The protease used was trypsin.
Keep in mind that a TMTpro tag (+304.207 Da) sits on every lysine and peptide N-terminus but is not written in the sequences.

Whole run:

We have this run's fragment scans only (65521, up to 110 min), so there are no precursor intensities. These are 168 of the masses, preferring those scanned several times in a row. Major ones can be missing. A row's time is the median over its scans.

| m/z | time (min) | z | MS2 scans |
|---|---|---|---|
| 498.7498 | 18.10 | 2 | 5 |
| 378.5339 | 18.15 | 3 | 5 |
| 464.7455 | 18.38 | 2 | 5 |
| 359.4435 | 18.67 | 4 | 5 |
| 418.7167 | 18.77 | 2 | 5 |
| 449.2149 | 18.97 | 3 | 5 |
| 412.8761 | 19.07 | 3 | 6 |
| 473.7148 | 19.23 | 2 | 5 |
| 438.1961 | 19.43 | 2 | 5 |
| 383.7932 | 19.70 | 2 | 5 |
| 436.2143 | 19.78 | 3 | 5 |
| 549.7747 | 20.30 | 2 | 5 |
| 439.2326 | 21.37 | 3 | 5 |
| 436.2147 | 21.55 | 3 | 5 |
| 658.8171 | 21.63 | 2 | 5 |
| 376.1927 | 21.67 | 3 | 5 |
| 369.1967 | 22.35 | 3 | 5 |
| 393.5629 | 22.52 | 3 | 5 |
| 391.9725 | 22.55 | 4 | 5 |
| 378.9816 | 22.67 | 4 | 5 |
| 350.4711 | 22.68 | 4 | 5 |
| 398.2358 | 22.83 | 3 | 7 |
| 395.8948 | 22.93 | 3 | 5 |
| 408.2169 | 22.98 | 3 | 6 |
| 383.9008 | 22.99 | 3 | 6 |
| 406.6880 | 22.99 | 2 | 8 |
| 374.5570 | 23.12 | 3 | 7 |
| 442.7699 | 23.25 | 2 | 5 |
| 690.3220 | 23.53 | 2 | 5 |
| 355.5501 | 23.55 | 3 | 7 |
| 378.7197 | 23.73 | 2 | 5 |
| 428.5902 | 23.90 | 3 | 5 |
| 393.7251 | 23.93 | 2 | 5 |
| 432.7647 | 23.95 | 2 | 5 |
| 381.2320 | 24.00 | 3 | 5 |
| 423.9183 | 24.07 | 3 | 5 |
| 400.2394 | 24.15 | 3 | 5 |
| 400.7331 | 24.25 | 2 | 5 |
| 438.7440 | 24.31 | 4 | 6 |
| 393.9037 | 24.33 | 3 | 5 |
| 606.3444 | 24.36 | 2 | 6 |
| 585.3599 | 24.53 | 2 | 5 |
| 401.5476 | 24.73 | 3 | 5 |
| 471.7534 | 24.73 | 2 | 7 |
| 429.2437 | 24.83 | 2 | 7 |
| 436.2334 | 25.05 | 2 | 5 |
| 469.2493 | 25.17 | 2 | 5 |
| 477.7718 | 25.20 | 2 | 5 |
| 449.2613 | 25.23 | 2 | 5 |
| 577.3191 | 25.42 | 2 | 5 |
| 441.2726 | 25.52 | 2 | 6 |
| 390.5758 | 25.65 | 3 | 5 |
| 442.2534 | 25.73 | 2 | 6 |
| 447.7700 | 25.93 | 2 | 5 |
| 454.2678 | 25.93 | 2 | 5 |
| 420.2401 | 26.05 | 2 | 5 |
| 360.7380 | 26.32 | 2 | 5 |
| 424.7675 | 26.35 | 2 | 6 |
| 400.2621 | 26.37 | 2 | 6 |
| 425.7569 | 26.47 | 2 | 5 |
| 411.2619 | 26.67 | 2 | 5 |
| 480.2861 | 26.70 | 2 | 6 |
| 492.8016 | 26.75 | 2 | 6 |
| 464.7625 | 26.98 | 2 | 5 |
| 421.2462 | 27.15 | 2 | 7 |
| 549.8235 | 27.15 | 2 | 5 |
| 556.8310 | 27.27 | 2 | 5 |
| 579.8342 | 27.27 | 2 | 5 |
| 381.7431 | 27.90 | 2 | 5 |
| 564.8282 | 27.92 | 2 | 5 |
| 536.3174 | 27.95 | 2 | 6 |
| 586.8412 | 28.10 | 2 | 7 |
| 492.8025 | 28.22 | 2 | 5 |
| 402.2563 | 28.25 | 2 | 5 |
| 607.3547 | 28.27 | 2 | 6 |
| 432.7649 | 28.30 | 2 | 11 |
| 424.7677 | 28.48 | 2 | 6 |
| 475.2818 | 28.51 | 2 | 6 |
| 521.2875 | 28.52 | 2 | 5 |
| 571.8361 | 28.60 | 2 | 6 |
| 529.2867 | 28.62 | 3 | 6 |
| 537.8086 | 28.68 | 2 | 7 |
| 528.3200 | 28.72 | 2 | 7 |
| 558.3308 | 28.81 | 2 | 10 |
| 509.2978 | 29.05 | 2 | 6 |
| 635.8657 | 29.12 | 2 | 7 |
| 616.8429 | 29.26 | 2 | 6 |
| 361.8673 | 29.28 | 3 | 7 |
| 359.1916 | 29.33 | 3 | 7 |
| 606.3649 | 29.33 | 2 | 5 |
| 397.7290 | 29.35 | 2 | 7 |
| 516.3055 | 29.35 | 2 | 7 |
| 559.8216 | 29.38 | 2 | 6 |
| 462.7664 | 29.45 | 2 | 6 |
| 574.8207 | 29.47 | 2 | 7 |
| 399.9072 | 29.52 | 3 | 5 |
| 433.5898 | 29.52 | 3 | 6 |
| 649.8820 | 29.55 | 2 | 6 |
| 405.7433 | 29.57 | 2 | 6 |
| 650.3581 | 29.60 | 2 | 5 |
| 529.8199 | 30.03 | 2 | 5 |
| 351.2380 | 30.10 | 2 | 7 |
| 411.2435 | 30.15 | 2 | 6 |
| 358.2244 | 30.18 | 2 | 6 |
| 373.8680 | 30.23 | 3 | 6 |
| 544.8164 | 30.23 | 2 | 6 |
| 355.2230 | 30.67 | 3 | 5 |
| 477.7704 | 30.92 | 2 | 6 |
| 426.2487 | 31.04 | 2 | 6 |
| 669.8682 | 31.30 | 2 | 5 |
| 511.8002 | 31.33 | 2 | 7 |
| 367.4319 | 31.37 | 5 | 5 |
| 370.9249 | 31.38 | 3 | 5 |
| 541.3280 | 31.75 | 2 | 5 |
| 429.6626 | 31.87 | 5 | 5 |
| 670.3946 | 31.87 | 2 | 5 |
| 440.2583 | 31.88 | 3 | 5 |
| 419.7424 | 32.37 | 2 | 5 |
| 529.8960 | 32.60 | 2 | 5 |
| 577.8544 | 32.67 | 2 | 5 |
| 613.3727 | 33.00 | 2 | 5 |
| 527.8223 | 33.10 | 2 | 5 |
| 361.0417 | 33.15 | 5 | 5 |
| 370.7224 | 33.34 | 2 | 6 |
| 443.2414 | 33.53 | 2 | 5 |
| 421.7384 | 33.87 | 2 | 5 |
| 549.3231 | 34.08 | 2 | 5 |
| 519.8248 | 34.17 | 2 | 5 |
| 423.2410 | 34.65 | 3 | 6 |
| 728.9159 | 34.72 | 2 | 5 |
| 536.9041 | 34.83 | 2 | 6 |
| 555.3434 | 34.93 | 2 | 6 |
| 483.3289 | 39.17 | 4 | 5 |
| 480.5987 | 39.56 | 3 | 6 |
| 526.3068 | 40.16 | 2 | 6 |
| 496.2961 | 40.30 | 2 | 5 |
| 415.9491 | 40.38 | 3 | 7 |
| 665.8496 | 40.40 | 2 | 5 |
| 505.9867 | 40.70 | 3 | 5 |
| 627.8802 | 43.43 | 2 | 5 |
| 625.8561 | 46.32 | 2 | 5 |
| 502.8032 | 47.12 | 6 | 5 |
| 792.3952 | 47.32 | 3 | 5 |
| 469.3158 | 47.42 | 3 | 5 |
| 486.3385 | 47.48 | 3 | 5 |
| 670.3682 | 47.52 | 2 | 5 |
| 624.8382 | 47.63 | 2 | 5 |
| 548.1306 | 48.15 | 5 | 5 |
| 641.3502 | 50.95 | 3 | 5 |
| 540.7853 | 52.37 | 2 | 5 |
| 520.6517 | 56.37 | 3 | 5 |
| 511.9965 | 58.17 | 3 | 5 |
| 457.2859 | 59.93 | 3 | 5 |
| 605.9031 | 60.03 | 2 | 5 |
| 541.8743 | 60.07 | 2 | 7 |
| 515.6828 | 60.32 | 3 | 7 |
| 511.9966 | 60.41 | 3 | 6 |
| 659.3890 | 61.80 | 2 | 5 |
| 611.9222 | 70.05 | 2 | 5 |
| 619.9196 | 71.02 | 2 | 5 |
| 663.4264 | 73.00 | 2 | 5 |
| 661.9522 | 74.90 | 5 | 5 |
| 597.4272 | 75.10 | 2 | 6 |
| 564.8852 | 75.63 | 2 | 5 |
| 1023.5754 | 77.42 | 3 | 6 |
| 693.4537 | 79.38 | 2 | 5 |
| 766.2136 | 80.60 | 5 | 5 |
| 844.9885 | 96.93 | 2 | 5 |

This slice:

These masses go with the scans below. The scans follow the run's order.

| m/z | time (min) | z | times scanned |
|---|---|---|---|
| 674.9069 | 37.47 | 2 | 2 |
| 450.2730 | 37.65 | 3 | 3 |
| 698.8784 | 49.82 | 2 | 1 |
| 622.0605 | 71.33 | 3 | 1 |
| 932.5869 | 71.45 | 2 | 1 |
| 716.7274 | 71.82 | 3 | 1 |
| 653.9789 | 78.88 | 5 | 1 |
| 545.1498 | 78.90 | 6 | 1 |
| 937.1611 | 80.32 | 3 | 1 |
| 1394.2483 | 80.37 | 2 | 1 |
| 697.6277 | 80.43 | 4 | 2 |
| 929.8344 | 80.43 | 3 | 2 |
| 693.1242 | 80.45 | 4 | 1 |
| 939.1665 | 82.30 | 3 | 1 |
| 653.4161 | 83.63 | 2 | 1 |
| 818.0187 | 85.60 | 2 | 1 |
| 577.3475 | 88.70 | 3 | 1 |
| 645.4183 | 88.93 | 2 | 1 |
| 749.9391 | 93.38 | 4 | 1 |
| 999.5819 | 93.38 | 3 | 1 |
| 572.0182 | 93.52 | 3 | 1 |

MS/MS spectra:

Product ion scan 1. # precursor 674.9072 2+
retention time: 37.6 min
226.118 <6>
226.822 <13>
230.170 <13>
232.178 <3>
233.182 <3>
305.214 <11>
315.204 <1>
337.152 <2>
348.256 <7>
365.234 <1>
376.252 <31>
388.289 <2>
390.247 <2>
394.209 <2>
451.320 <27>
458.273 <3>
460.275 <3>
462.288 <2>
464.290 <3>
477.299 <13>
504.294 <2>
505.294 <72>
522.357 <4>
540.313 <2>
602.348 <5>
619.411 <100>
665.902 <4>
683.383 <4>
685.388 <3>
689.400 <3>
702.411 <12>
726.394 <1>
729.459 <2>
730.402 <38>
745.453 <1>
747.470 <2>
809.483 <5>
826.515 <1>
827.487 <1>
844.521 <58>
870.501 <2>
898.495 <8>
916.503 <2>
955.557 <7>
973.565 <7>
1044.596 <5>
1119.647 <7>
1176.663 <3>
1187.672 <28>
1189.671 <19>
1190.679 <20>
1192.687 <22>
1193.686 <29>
Proposed peptide: AEPQPAK [very high]
What each peak is: 226.12 = internal PQ | 305.21 = tag ion | 348.26 = a1 | 376.25 = b1 | 394.21 = internal PQPA | 451.32 = y1 | 477.30 = a2 | 505.29 = b2 | 522.36 = y2 | 602.35 = b3 | 619.41 = y3 | 665.90 = prec-H2O++ | 702.41 = a4 | 729.46 = y4-H2O | 730.40 = b4 | 747.47 = y4 | 844.52 = y5 | 870.50 = a6 | 898.50 = b6 | 955.56 = y6-H2O | 973.57 = y6

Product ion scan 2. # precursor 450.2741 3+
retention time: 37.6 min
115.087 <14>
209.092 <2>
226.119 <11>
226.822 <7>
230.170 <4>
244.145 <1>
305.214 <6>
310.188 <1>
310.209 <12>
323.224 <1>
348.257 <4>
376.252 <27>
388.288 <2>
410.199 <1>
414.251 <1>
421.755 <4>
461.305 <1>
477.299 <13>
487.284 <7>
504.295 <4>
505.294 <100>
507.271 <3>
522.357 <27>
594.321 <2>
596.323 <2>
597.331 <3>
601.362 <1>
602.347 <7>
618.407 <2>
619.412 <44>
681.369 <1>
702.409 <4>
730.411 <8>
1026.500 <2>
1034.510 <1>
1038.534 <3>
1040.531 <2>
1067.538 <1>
Same neutral mass as scan 1, at another charge and at about the same time. Shared peaks include scan 1's b1, b2, b3, b4, y2 and y3.
Proposed peptide: AEPQPAK [high]
What each peak is: 226.12 = internal PQ | 305.21 = tag ion | 310.21 = y3++ | 348.26 = a1 | 376.25 = b1 | 414.25 = y5-NH3++ | 477.30 = a2 | 487.28 = y6++ | 505.29 = b2 | 522.36 = y2 | 602.35 = b3 | 619.41 = y3 | 702.41 = a4 | 730.41 = b4

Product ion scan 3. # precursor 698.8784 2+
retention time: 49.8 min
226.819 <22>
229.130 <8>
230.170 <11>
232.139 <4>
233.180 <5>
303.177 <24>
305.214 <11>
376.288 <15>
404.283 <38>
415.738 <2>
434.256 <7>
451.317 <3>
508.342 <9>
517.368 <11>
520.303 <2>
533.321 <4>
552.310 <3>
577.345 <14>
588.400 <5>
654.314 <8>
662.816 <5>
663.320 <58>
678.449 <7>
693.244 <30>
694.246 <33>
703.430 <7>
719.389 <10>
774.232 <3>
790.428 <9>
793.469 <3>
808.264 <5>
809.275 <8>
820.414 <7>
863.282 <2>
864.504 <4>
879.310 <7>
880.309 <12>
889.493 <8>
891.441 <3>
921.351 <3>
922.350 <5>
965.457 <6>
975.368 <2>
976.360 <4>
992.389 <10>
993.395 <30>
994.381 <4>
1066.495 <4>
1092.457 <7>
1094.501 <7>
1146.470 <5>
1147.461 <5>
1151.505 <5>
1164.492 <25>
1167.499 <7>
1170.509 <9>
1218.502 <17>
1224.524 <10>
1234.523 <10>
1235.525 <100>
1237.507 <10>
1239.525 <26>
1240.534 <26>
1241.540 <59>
Proposed peptide: SGAQGDAFLAR [high]
What each peak is: 229.13 = y2-NH3 | 305.21 = tag ion | 520.30 = b3 | 577.35 = y5 | 820.41 = b6 | 891.44 = b7

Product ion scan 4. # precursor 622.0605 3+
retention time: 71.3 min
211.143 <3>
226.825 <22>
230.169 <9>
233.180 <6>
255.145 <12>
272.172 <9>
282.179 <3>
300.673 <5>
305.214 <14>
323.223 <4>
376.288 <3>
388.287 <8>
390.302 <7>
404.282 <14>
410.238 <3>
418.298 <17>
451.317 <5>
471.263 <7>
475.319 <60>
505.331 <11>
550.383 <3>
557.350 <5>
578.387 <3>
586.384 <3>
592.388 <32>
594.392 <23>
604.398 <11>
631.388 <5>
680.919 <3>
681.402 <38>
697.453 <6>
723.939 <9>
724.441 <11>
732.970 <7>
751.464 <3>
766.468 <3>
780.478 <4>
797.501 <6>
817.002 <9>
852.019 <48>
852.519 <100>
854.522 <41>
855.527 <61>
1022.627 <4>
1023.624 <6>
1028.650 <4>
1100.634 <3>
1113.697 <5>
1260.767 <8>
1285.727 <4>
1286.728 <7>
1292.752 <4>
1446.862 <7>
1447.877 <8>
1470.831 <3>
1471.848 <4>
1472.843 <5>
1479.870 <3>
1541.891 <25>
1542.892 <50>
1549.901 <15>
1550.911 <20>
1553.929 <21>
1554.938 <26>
Proposed peptide: LSVFKPIAQPR [very high]
What each peak is: 255.15 = y2-NH3 | 272.17 = y2 | 282.18 = internal PIA | 305.21 = tag ion | 390.30 = a1 | 410.24 = internal PIAQ | 418.30 = b1 | 471.26 = y4 | 505.33 = b2 | 557.35 = y7++ | 586.38 = b3-H2O | 592.39 = b5++ | 604.40 = b3 | 681.40 = y6 | 697.45 = b7++ | 723.94 = y10++ | 724.44 = y10++ iso1 | 732.97 = b8++ | 751.46 = b4 | 1113.70 = y7 | 1260.77 = y8 | 1446.86 = y10 | 1447.88 = y10 iso1

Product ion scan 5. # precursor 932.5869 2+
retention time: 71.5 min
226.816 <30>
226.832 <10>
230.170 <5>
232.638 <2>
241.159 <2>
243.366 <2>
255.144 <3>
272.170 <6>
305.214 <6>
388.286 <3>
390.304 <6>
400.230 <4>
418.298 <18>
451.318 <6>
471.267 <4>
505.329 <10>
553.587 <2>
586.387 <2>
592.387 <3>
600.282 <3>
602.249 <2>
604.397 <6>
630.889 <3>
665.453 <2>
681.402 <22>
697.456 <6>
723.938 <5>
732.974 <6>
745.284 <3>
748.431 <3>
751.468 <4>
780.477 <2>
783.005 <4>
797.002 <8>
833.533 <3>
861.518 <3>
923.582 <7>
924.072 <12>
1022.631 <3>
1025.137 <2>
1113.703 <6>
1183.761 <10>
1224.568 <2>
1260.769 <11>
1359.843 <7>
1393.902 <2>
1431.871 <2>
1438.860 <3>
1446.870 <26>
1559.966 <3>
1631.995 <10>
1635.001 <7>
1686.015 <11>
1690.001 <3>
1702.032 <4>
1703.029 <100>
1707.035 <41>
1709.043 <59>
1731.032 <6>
The same neutral mass as scan 4, at another charge and at about the same time. Shared peaks include scan 4's b8++, y2, y4, y6, y7, y8, y10 and y10++.
Proposed peptide: LSVFKPIAQPR [very high]
What each peak is: 255.14 = y2-NH3 | 272.17 = y2 | 305.21 = tag ion | 390.30 = a1 | 400.23 = y3 | 418.30 = b1 | 471.27 = y4 | 505.33 = b2 | 586.39 = b3-H2O | 592.39 = b5++ | 604.40 = b3 | 630.89 = y8++ | 681.40 = y6 | 697.46 = b7++ | 723.94 = y10++ | 732.97 = b8++ | 751.47 = b4 | 797.00 = b9++ | 923.58 = prec-H2O++ | 924.07 = prec-NH3++ | 1113.70 = y7 | 1183.76 = b5 | 1260.77 = y8 | 1359.84 = y9 | 1393.90 = b7 | 1446.87 = y10

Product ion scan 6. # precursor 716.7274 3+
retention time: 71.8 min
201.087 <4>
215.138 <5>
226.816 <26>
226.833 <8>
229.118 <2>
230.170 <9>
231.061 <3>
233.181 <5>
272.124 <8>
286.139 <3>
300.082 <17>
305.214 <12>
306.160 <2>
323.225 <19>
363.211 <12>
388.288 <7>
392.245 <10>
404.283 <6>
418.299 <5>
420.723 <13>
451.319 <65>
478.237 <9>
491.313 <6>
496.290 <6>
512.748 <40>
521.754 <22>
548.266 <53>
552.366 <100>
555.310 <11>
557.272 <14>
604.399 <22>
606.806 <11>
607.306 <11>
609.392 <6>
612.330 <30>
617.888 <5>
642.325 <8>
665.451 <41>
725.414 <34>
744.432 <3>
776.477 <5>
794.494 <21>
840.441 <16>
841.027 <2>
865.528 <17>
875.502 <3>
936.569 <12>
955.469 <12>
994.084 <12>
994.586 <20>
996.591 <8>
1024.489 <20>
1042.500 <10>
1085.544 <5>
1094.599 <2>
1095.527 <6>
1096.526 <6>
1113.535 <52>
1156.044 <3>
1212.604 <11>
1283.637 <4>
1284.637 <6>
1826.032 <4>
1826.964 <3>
Proposed peptide: SYGLDDSAVAAEITK [very high]
What each peak is: 201.09 = internal AE | 215.14 = internal IT | 229.12 = internal LD | 231.06 = internal DD | 272.12 = internal AAE | 286.14 = internal GLD | 305.21 = tag ion | 392.25 = b1 | 451.32 = y1 | 552.37 = y2 | 555.31 = b2 | 612.33 = b3 | 665.45 = y3 | 725.41 = b4 | 776.48 = y4-H2O | 794.49 = y4 | 840.44 = b5 | 865.53 = y5 | 936.57 = y6 | 955.47 = b6 | 1024.49 = b7-H2O | 1042.50 = b7 | 1085.54 = a8 | 1095.53 = b8-H2O | 1096.53 = b8-H2O iso1 | 1113.54 = b8 | 1212.60 = b9 | 1283.64 = b10 | 1284.64 = b10 iso1

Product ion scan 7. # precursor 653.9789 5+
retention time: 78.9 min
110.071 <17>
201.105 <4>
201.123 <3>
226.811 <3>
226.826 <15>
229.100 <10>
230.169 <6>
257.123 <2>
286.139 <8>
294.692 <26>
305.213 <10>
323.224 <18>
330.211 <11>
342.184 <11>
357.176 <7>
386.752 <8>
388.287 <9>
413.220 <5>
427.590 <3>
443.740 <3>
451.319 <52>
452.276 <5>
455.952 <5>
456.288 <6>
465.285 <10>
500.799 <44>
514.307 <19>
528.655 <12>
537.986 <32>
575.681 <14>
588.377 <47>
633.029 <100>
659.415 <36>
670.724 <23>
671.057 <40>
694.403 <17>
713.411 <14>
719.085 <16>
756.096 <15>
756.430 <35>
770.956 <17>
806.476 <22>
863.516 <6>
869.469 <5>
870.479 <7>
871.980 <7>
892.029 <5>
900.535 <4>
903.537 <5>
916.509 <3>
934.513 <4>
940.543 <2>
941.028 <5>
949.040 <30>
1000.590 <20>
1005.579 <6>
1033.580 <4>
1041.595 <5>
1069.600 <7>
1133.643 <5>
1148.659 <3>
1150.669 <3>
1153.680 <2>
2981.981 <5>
Proposed peptide: QLRTN(+0.98)VPHIFAIGDIVGQPMLAHK selected as M+1 [low] / Q(+0.98)LRTNVPHIFAIGDIVGQPMLAHK selected as M+1 [very low]
What each peak is (best match): 110.07 = imm. H | 286.14 = internal IGD | 294.69 = y2++ | 305.21 = tag ion | 330.21 = y3++ | 342.18 = internal PML | 357.18 = internal AIGD | 386.75 = y4++ | 413.22 = internal PMLA | 451.32 = y1 | 452.28 = y5++ | 500.80 = y6++ | 588.38 = y2 | 659.42 = y3 | 756.43 = b10++ | 903.54 = y5 | 934.51 = b14++ | 1000.59 = y6

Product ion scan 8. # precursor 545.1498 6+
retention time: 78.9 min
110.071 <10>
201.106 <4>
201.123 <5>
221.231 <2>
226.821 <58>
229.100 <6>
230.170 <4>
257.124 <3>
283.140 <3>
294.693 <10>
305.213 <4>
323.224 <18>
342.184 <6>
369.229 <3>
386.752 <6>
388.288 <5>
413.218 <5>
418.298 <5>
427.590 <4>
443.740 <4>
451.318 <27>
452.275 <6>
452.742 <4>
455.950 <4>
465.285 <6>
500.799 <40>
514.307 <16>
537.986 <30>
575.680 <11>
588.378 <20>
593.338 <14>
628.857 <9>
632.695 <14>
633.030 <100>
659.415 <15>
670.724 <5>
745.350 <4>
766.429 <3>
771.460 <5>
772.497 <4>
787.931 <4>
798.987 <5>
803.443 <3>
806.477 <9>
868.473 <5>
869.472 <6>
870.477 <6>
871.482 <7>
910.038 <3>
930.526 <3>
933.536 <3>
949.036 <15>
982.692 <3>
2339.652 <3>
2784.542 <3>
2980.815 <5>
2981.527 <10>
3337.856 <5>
Proposed peptide: QLRTNVPHIFAIGDIVGQPMLAHK selected as M+2 [low] / QLRTN(+0.98)VPHIFAIGDIVGQPMLAHK selected as M+1 [very low] / Q(+0.98)LRTNVPHIFAIGDIVGQPMLAHK selected as M+1 [very low]
What each peak is (best match): 110.07 = imm. H | 283.14 = internal GQP | 294.69 = y2++ | 305.21 = tag ion | 342.18 = internal PML | 386.75 = y4++ | 413.22 = internal PMLA | 451.32 = y1 | 452.28 = y5++ | 500.80 = y6++ | 588.38 = y2 | 593.34 = y8++ | 659.42 = y3 | 772.50 = y4

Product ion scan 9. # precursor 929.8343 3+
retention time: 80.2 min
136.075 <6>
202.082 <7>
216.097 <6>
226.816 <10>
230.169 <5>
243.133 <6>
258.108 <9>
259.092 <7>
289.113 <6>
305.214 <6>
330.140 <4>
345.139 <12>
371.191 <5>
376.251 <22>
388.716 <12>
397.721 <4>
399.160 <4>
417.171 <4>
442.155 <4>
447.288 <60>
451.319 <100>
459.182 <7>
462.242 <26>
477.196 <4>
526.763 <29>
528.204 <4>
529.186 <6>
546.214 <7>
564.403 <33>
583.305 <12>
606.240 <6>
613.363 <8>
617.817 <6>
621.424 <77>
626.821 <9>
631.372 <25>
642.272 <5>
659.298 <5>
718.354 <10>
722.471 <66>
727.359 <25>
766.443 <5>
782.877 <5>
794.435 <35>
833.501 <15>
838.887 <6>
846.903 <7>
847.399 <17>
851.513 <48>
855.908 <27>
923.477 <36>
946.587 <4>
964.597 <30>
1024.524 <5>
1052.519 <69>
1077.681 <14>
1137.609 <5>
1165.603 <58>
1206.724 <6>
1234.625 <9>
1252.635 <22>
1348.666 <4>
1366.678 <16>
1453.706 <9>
Proposed peptide: AAPSYEELSNSQELLETGIK [very high]
What each peak is: 136.08 = imm. Y | 202.08 = internal SN | 216.10 = internal SQ | 243.13 = internal EL | 258.11 = internal QE | 259.09 = internal EE | 289.11 = internal SNS | 305.21 = tag ion | 330.14 = internal NSQ | 345.14 = internal SQE | 371.19 = internal QEL | 376.25 = b1 | 417.17 = internal SNSQ | 447.29 = b2 | 451.32 = y1 | 459.18 = internal NSQE | 477.20 = internal PSYE | 564.40 = y2 | 606.24 = internal PSYEE | 613.36 = b4-H2O | 621.42 = y3 | 631.37 = b4 | 722.47 = y4 | 766.44 = a5 | 794.44 = b5 | 833.50 = y5-H2O | 851.51 = y5 | 923.48 = b6 | 946.59 = y6-H2O | 964.60 = y6 | 1024.52 = a7 | 1052.52 = b7 | 1077.68 = y7 | 1137.61 = a8 | 1165.60 = b8 | 1206.72 = y8 | 1234.63 = b9-H2O | 1252.64 = b9 | 1348.67 = b10-H2O | 1366.68 = b10 | 1453.71 = b11

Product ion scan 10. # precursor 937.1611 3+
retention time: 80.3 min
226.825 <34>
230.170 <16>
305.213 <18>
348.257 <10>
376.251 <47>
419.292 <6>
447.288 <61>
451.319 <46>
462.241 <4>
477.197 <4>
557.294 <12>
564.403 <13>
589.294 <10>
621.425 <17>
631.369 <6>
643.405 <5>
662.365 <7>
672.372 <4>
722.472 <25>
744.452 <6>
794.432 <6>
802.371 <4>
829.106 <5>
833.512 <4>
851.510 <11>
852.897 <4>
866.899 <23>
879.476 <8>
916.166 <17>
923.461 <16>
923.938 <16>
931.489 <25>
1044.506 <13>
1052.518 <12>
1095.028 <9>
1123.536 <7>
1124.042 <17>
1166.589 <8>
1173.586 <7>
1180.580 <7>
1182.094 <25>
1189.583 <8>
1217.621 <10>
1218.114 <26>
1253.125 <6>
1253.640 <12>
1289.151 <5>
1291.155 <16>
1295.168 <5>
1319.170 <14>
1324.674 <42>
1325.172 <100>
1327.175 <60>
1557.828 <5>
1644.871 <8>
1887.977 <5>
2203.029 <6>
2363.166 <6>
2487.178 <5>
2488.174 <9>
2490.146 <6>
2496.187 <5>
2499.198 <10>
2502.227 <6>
Relative to scan 9, the neutral mass is about 21.98 Da heavier. Shared peaks include that scan's b4, b5, b7, y1, y2, y3, y4 and y5.
Proposed peptide: AAPSYEELSNSQELLETGIK with a sodium ion in place of a proton (+21.982 Da) (unlocalised) [high]
What each peak is: 305.21 = tag ion | 348.26 = a1 | 376.25 = b1 | 419.29 = a2 | 447.29 = b2 | 451.32 = y1 | 477.20 = internal PSYE | 564.40 = y2 | 621.43 = y3 | 631.37 = b4 | 722.47 = y4 | 794.43 = b5 | 833.51 = y5-H2O | 851.51 = y5 | 879.48 = y13++ | 931.49 = prec-NH3+++ | 1052.52 = b7 | 1173.59 = y18-NH3++ | 1182.09 = y18++ | 1217.62 = y19++ | 1218.11 = y19++ iso1 | 1557.83 = y11 | 1644.87 = y12 | 2363.17 = y18

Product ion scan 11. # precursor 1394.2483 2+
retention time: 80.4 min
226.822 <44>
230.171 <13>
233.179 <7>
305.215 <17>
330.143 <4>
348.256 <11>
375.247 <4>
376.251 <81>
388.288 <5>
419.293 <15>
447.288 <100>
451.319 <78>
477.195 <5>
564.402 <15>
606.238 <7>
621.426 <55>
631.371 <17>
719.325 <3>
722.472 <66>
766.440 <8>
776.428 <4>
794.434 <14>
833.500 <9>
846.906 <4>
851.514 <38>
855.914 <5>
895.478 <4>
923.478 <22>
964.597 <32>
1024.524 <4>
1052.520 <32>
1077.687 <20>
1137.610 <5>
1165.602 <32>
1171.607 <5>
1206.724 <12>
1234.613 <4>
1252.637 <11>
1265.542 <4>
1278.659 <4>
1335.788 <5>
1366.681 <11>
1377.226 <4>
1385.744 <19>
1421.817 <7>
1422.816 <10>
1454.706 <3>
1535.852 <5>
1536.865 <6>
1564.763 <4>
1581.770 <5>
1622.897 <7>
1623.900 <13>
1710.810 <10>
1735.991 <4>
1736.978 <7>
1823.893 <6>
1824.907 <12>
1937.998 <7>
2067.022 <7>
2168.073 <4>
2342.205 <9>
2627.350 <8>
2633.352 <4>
The same neutral mass as scan 9, in a different charge state and at about the same time. Recurring here: that scan's y1, y2, y3, y4, y5, y6, y7 and y8.
Proposed peptide: AAPSYEELSNSQELLETGIK [very high]
What each peak is: 305.22 = tag ion | 330.14 = internal NSQ | 348.26 = a1 | 376.25 = b1 | 419.29 = a2 | 447.29 = b2 | 451.32 = y1 | 477.20 = internal PSYE | 564.40 = y2 | 606.24 = internal PSYEE | 621.43 = y3 | 631.37 = b4 | 719.33 = internal PSYEEL | 722.47 = y4 | 766.44 = a5 | 776.43 = b5-H2O | 794.43 = b5 | 833.50 = y5-H2O | 851.51 = y5 | 895.48 = a6 | 923.48 = b6 | 964.60 = y6 | 1024.52 = a7 | 1052.52 = b7 | 1077.69 = y7 | 1137.61 = a8 | 1165.60 = b8 | 1206.72 = y8 | 1252.64 = b9 | 1366.68 = b10 | 1385.74 = prec-NH3++ | 1421.82 = y10 | 1422.82 = y10 iso1 | 1535.85 = y11 | 1536.87 = y11 iso1 | 1581.77 = b12 | 1622.90 = y12 | 1623.90 = y12 iso1 | 1710.81 = b13 | 1823.89 = b14 | 1824.91 = b14 iso1

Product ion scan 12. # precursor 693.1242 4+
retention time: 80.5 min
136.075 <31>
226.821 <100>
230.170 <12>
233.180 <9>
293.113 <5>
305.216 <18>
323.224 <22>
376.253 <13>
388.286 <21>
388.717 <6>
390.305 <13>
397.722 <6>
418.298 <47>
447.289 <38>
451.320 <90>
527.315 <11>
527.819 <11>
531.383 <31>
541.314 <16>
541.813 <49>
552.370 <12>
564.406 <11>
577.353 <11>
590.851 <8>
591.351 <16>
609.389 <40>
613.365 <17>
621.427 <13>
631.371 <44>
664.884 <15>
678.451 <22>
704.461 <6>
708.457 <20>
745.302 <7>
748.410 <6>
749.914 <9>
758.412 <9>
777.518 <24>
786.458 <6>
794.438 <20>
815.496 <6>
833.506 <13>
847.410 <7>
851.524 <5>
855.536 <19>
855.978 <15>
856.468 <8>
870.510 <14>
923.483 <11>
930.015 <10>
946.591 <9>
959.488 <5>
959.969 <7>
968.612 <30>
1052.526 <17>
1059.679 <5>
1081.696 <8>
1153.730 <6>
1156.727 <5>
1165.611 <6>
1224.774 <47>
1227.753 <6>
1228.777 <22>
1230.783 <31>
Relative to scan 9, this peptide measures about 18.01 Da lighter. Shared peaks include scan 9's b4, b5, b6, b7, b8, y1, y2 and y3. Moved by the same mass: scan 9's y4 to 704.46, y5 to 833.51, y6 to 946.59, y7 to 1059.68.
Proposed peptide: AAPSYEELSNSQELLET(-18.01)GIK [moderate] / AAPSYEELSNSQELLE(-18.01)TGIK [very low]
What each peak is (best match): 136.08 = imm. Y | 305.22 = tag ion | 376.25 = b1 | 447.29 = b2 | 451.32 = y1 | 564.41 = y2 | 613.37 = b4-H2O | 621.43 = y3 | 631.37 = b4 | 704.46 = y4 | 794.44 = b5 | 815.50 = y5-H2O | 833.51 = y5 | 923.48 = b6 | 946.59 = y6 | 1052.53 = b7 | 1059.68 = y7 | 1165.61 = b8

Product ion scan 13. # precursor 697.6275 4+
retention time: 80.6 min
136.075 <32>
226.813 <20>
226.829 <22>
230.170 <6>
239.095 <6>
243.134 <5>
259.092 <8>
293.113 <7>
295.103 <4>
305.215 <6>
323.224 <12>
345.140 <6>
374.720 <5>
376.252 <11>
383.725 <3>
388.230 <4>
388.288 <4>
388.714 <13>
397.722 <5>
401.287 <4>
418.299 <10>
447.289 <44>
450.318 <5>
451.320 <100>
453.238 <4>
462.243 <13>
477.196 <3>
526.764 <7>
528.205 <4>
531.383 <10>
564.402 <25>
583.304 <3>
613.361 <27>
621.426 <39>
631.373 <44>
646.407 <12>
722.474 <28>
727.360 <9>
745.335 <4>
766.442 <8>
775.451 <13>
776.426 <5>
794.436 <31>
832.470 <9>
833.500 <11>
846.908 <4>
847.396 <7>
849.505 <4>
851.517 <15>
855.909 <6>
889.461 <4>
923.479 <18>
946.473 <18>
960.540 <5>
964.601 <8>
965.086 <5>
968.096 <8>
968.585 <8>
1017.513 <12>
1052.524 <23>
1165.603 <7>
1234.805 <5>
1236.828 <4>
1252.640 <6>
The same neutral mass as scan 9, at another charge and at about the same time. The peaks in common include scan 9's b8, b9, y1, y2, y3, y4, y5 and y6.
Proposed peptide: AAPSYEELSNSQELLETGIK [very high]
What each peak is: 136.08 = imm. Y | 243.13 = internal EL | 259.09 = internal EE | 293.11 = internal YE | 305.22 = tag ion | 345.14 = internal SQE | 376.25 = b1 | 447.29 = b2 | 451.32 = y1 | 477.20 = internal PSYE | 564.40 = y2 | 613.36 = b4-H2O | 621.43 = y3 | 631.37 = b4 | 722.47 = y4 | 766.44 = a5 | 776.43 = b5-H2O | 794.44 = b5 | 833.50 = y5-H2O | 851.52 = y5 | 923.48 = b6 | 964.60 = y6 | 1052.52 = b7 | 1165.60 = b8 | 1252.64 = b9

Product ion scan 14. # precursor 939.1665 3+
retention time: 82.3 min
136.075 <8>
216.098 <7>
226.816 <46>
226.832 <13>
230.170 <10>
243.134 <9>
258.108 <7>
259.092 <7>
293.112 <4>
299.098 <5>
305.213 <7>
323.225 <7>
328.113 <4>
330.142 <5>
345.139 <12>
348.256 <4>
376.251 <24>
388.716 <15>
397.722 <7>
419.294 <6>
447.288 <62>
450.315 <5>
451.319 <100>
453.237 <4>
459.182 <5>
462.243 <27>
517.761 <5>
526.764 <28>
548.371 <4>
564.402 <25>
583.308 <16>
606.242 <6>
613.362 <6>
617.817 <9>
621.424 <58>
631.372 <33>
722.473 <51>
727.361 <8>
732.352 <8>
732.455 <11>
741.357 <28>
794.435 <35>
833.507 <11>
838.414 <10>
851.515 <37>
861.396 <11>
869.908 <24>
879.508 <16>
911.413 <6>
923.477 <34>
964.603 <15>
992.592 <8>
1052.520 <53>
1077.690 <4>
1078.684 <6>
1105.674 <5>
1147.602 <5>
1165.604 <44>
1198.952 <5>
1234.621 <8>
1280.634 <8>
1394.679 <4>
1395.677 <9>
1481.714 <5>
Against scan 11, this peptide measures about 28.00 Da heavier. Shared peaks include that scan's b8, y1, y2, y3, y4, y5, y6 and y7. Shifted by that mass: scan 11's b9 to 1280.63, b10 to 1394.68.
Proposed peptide: AAPSYEELS(+27.99)NSQELLETGIK [moderate] / AAPSYEELSNS(+27.99)QELLETGIK [very low]
What each peak is (best match): 136.08 = imm. Y | 216.10 = internal SQ | 243.13 = internal EL | 258.11 = internal QE | 259.09 = internal EE | 293.11 = internal YE | 305.21 = tag ion | 330.14 = internal NSQ | 345.14 = internal SQE | 348.26 = a1 | 376.25 = b1 | 419.29 = a2 | 447.29 = b2 | 451.32 = y1 | 459.18 = internal NSQE | 564.40 = y2 | 606.24 = internal PSYEE | 613.36 = b4-H2O | 621.42 = y3 | 631.37 = b4 | 722.47 = y4 | 794.44 = b5 | 833.51 = y5-H2O | 851.52 = y5 | 923.48 = b6 | 964.60 = y6 | 1052.52 = b7 | 1077.69 = y7 | 1147.60 = b8-H2O | 1165.60 = b8 | 1280.63 = b9 | 1394.68 = b10 | 1481.71 = b11

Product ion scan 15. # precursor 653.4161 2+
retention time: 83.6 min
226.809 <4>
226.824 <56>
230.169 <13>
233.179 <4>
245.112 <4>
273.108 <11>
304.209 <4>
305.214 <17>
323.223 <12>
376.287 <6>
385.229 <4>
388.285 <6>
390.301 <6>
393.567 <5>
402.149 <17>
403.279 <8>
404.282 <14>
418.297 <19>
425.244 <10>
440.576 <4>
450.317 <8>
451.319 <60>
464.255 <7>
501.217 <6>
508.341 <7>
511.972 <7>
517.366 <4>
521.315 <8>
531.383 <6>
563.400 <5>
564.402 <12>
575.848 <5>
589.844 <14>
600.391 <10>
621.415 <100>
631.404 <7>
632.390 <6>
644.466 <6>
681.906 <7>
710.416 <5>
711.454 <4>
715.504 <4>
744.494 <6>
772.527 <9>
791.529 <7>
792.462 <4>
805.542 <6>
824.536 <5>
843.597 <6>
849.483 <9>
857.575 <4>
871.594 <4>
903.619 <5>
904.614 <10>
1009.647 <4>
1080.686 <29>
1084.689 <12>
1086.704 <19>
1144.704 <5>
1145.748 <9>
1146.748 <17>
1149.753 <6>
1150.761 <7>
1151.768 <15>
Proposed peptide: LLLAGVM(+15.99)LR [high]
What each peak is: 305.21 = tag ion | 390.30 = a1 | 418.30 = b1 | 531.38 = b2 | 621.42 = prec-CH4SO++ | 644.47 = b3 | 711.45 = y7-CH4SO | 715.50 = b4 | 772.53 = b5 | 824.54 = y8-CH4SO | 843.60 = a6 | 871.59 = b6

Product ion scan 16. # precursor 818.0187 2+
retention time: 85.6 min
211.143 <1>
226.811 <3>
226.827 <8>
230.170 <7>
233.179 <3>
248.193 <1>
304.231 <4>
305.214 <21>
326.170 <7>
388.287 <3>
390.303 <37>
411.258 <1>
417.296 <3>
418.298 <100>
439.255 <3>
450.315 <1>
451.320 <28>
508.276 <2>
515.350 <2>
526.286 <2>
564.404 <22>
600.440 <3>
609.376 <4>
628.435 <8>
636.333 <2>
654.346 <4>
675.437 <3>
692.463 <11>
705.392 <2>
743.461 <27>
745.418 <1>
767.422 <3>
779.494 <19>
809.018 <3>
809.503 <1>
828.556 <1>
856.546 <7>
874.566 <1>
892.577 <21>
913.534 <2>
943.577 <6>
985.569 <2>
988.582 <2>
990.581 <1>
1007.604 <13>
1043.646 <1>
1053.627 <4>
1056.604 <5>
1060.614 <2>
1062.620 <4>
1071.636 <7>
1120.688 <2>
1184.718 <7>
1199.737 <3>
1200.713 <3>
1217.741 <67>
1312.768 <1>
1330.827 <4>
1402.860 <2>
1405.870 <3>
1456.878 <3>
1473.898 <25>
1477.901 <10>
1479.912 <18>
Proposed peptide: LPIDLSQLK [very high]
What each peak is: 211.14 = internal PI | 305.21 = tag ion | 326.17 = internal PID | 390.30 = a1 | 418.30 = b1 | 439.26 = internal PIDL | 451.32 = y1 | 515.35 = b2 | 526.29 = internal PIDLS | 564.40 = y2 | 600.44 = a3 | 609.38 = y8++ | 628.44 = b3 | 654.35 = internal PIDLSQ | 675.44 = y3-NH3 | 692.46 = y3 | 743.46 = b4 | 779.49 = y4 | 809.02 = prec-H2O++ | 809.50 = prec-NH3++ | 828.56 = a5 | 856.55 = b5 | 874.57 = y5-H2O | 892.58 = y5 | 943.58 = b6 | 990.58 = y6-NH3 | 1007.60 = y6 | 1043.65 = a7 | 1053.63 = b7-H2O | 1071.64 = b7 | 1120.69 = y7 | 1184.72 = b8 | 1199.74 = y8-H2O | 1200.71 = y8-NH3 | 1217.74 = y8

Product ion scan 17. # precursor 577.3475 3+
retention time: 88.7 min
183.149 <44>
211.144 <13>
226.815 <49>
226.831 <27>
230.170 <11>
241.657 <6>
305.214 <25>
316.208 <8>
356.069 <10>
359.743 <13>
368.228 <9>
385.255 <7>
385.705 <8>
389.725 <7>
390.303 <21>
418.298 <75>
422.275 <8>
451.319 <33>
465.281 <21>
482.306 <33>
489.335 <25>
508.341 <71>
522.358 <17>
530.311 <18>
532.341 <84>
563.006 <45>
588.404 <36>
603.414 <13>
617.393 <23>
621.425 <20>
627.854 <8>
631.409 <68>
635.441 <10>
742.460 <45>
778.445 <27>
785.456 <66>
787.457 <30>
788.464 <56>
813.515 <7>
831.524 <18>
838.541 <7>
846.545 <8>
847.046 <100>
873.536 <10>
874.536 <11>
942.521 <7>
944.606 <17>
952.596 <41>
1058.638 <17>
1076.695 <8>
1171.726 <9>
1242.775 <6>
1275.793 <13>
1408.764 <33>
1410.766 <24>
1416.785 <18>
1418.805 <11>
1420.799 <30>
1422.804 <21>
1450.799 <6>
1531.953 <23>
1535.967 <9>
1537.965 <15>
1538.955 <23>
Proposed peptide: LNVM(+15.99)PIFLPPLR [very high]
What each peak is: 241.66 = y4++ | 305.21 = tag ion | 368.23 = y3-NH3 | 385.26 = y3 | 390.30 = a1 | 418.30 = b1 | 465.28 = y4-NH3 | 482.31 = y4 | 532.34 = b2 | 603.41 = a3 | 631.41 = b3 | 742.46 = y6 | 778.45 = b4 | 952.60 = y8
Likely also present: ILGLGDQGIGGMGIPIGK (4+, m/z 576.85): 451.32 = y1 | 508.34 = y2 | 588.40 = b3 | 621.43 = y3 | 873.54 = b6 | 1416.79 = b12

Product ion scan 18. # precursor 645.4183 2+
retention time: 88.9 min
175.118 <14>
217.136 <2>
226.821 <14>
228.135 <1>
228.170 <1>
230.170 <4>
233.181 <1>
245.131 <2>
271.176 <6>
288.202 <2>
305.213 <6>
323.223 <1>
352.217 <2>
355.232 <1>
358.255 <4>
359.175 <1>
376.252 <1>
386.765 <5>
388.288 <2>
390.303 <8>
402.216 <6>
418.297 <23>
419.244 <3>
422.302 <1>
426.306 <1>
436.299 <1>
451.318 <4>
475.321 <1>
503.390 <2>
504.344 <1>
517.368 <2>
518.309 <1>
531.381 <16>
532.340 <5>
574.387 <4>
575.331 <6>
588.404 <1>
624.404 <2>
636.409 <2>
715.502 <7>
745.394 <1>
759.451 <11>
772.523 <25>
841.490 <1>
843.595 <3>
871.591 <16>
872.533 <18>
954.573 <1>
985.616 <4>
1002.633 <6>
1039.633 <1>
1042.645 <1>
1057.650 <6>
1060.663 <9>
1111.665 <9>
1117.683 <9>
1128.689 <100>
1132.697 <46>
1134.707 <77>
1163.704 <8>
Compared with scan 15, this peptide measures about 16.00 Da lighter. Recurring here: that scan's b1, b2, b4, b5 and b6.
Proposed peptide: LLLAGVMLR [very high]
What each peak is: 175.12 = y1 | 228.14 = internal AGV | 271.18 = y2-NH3 | 288.20 = y2 | 305.21 = tag ion | 355.23 = internal LLAG | 359.18 = internal AGVM | 390.30 = a1 | 402.22 = y3-NH3 | 418.30 = b1 | 419.24 = y3 | 503.39 = a2 | 518.31 = y4 | 531.38 = b2 | 575.33 = y5 | 636.41 = prec-H2O++ | 715.50 = b4 | 759.45 = y7 | 772.52 = b5 | 843.60 = a6 | 871.59 = b6 | 872.53 = y8 | 1002.63 = b7

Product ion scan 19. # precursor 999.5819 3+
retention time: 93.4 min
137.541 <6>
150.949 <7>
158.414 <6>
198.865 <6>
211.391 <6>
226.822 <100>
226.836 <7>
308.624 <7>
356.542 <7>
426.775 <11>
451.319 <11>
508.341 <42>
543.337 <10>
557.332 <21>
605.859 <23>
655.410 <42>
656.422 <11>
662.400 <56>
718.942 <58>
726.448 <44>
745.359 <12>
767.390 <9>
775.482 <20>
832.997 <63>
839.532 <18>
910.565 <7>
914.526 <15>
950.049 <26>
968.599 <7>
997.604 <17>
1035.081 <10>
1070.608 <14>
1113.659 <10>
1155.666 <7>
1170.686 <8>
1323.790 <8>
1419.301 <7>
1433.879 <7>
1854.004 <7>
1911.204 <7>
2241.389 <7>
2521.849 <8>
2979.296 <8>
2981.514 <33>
Proposed peptide: KDNFPLLLDYATSAIAFGK [very high]
What each peak is: 426.78 = b2++ | 451.32 = y1 | 508.34 = y2 | 557.33 = b4++ | 605.86 = b5++ | 655.41 = y3 | 662.40 = b6++ | 718.94 = b7++ | 726.45 = y4 | 775.48 = b8++ | 833.00 = b9++ | 839.53 = y5 | 910.57 = y6 | 914.53 = b10++ | 950.05 = b11++ | 997.60 = y7 | 1035.08 = b13-H2O++ | 1070.61 = b14-H2O++ | 1113.66 = b4 | 1323.79 = b6

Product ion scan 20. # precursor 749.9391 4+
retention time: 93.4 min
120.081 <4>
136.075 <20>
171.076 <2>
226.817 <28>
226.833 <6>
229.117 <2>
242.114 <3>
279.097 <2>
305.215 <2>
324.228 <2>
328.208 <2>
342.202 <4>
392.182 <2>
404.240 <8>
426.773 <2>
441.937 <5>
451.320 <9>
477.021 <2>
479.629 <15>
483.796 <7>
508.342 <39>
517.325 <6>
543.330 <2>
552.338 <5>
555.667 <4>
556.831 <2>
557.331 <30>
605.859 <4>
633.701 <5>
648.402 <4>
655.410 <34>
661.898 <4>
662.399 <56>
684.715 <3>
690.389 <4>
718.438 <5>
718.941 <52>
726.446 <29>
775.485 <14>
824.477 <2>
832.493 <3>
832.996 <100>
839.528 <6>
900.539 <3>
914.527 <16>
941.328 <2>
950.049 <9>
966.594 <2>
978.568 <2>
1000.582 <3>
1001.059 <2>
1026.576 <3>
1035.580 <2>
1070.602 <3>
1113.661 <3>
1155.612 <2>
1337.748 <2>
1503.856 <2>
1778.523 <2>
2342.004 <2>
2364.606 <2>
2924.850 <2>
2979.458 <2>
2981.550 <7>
The same neutral mass as scan 19, at another charge and at about the same time. Shared peaks include that scan's b9++, b10++, b11++, y1, y2, y3, y4 and y5.
Proposed peptide: KDNFPLLLDYATSAIAFGK [very high]
What each peak is: 120.08 = imm. F | 136.08 = imm. Y | 229.12 = internal LD | 279.10 = internal DY | 305.22 = tag ion | 324.23 = internal PLL | 328.21 = y3++ | 342.20 = internal LLD | 392.18 = internal LDY | 426.77 = b2++ | 451.32 = y1 | 483.80 = b3++ | 508.34 = y2 | 552.34 = internal PLLLD | 557.33 = b4++ | 605.86 = b5++ | 655.41 = y3 | 662.40 = b6++ | 718.94 = b7++ | 726.45 = y4 | 775.49 = b8++ | 824.48 = b9-NH3++ | 833.00 = b9++ | 839.53 = y5 | 914.53 = b10++ | 950.05 = b11++ | 966.59 = b3 | 1035.58 = b13-NH3++ | 1070.60 = b14-H2O++ | 1113.66 = b4

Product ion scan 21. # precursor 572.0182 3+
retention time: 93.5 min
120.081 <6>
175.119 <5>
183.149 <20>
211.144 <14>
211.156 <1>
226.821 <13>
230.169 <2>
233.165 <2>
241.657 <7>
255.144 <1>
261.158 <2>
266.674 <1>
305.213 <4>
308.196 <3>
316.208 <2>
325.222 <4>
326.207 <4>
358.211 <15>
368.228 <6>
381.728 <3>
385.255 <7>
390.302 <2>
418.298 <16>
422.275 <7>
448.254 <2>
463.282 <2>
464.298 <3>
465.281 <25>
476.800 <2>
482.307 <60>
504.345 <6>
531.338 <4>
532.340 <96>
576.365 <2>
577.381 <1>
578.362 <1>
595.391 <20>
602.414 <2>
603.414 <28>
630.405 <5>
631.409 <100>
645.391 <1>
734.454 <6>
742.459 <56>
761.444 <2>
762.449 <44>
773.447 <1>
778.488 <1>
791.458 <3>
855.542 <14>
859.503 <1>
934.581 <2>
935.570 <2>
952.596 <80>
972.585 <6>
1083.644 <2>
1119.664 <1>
Relative to scan 17, this peptide measures about 15.99 Da lighter. Recurring here: scan 17's b1, b2, b3, y3, y4, y4++, y6 and y8. Moved by the same mass: scan 17's b4 to 762.45.
Proposed peptide: LNVMPIFLPPLR [very high]
What each peak is: 120.08 = imm. F | 175.12 = y1 | 183.15 = internal PI-CO | 211.14 = internal PI | 233.17 = internal IF-CO | 241.66 = y4++ | 261.16 = internal IF | 305.21 = tag ion | 308.20 = internal LPP | 358.21 = internal PIF | 368.23 = y3-NH3 | 385.26 = y3 | 390.30 = a1 | 418.30 = b1 | 464.30 = y4-H2O | 465.28 = y4-NH3 | 476.80 = y8++ | 482.31 = y4 | 504.35 = a2 | 532.34 = b2 | 578.36 = y5-NH3 | 595.39 = y5 | 603.41 = a3 | 631.41 = b3 | 734.45 = a4 | 742.46 = y6 | 762.45 = b4 | 855.54 = y7 | 859.50 = b5 | 935.57 = y8-NH3 | 952.60 = y8 | 972.59 = b6 | 1083.64 = y9

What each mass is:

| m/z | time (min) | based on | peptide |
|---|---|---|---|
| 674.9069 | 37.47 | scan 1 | AEPQPAK |
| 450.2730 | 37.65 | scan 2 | AEPQPAK |
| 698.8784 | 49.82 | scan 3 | SGAQGDAFLAR |
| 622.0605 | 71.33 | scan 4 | LSVFKPIAQPR |
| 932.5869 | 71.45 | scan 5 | LSVFKPIAQPR |
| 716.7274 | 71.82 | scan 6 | SYGLDDSAVAAEITK |
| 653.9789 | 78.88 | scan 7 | QLRTN(+0.98)VPHIFAIGDIVGQPMLAHK selected as M+1 (uncertain) |
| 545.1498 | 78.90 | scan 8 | QLRTNVPHIFAIGDIVGQPMLAHK selected as M+2 (uncertain) |
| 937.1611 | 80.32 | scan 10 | AAPSYEELSNSQELLETGIK with a sodium ion in place of a proton (+21.982 Da) (unlocalised) |
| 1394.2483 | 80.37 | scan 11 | AAPSYEELSNSQELLETGIK |
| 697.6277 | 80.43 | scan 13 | AAPSYEELSNSQELLETGIK |
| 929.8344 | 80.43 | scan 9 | AAPSYEELSNSQELLETGIK |
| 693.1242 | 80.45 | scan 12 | AAPSYEELSNSQELLET(-18.01)GIK (site uncertain) |
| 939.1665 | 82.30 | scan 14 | AAPSYEELS(+27.99)NSQELLETGIK (site uncertain) |
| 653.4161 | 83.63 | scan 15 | LLLAGVM(+15.99)LR |
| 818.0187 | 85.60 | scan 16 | LPIDLSQLK |
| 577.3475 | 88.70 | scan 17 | LNVM(+15.99)PIFLPPLR |
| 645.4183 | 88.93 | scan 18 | LLLAGVMLR |
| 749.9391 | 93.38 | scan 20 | KDNFPLLLDYATSAIAFGK |
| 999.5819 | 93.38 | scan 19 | KDNFPLLLDYATSAIAFGK |
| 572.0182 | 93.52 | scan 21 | LNVMPIFLPPLR |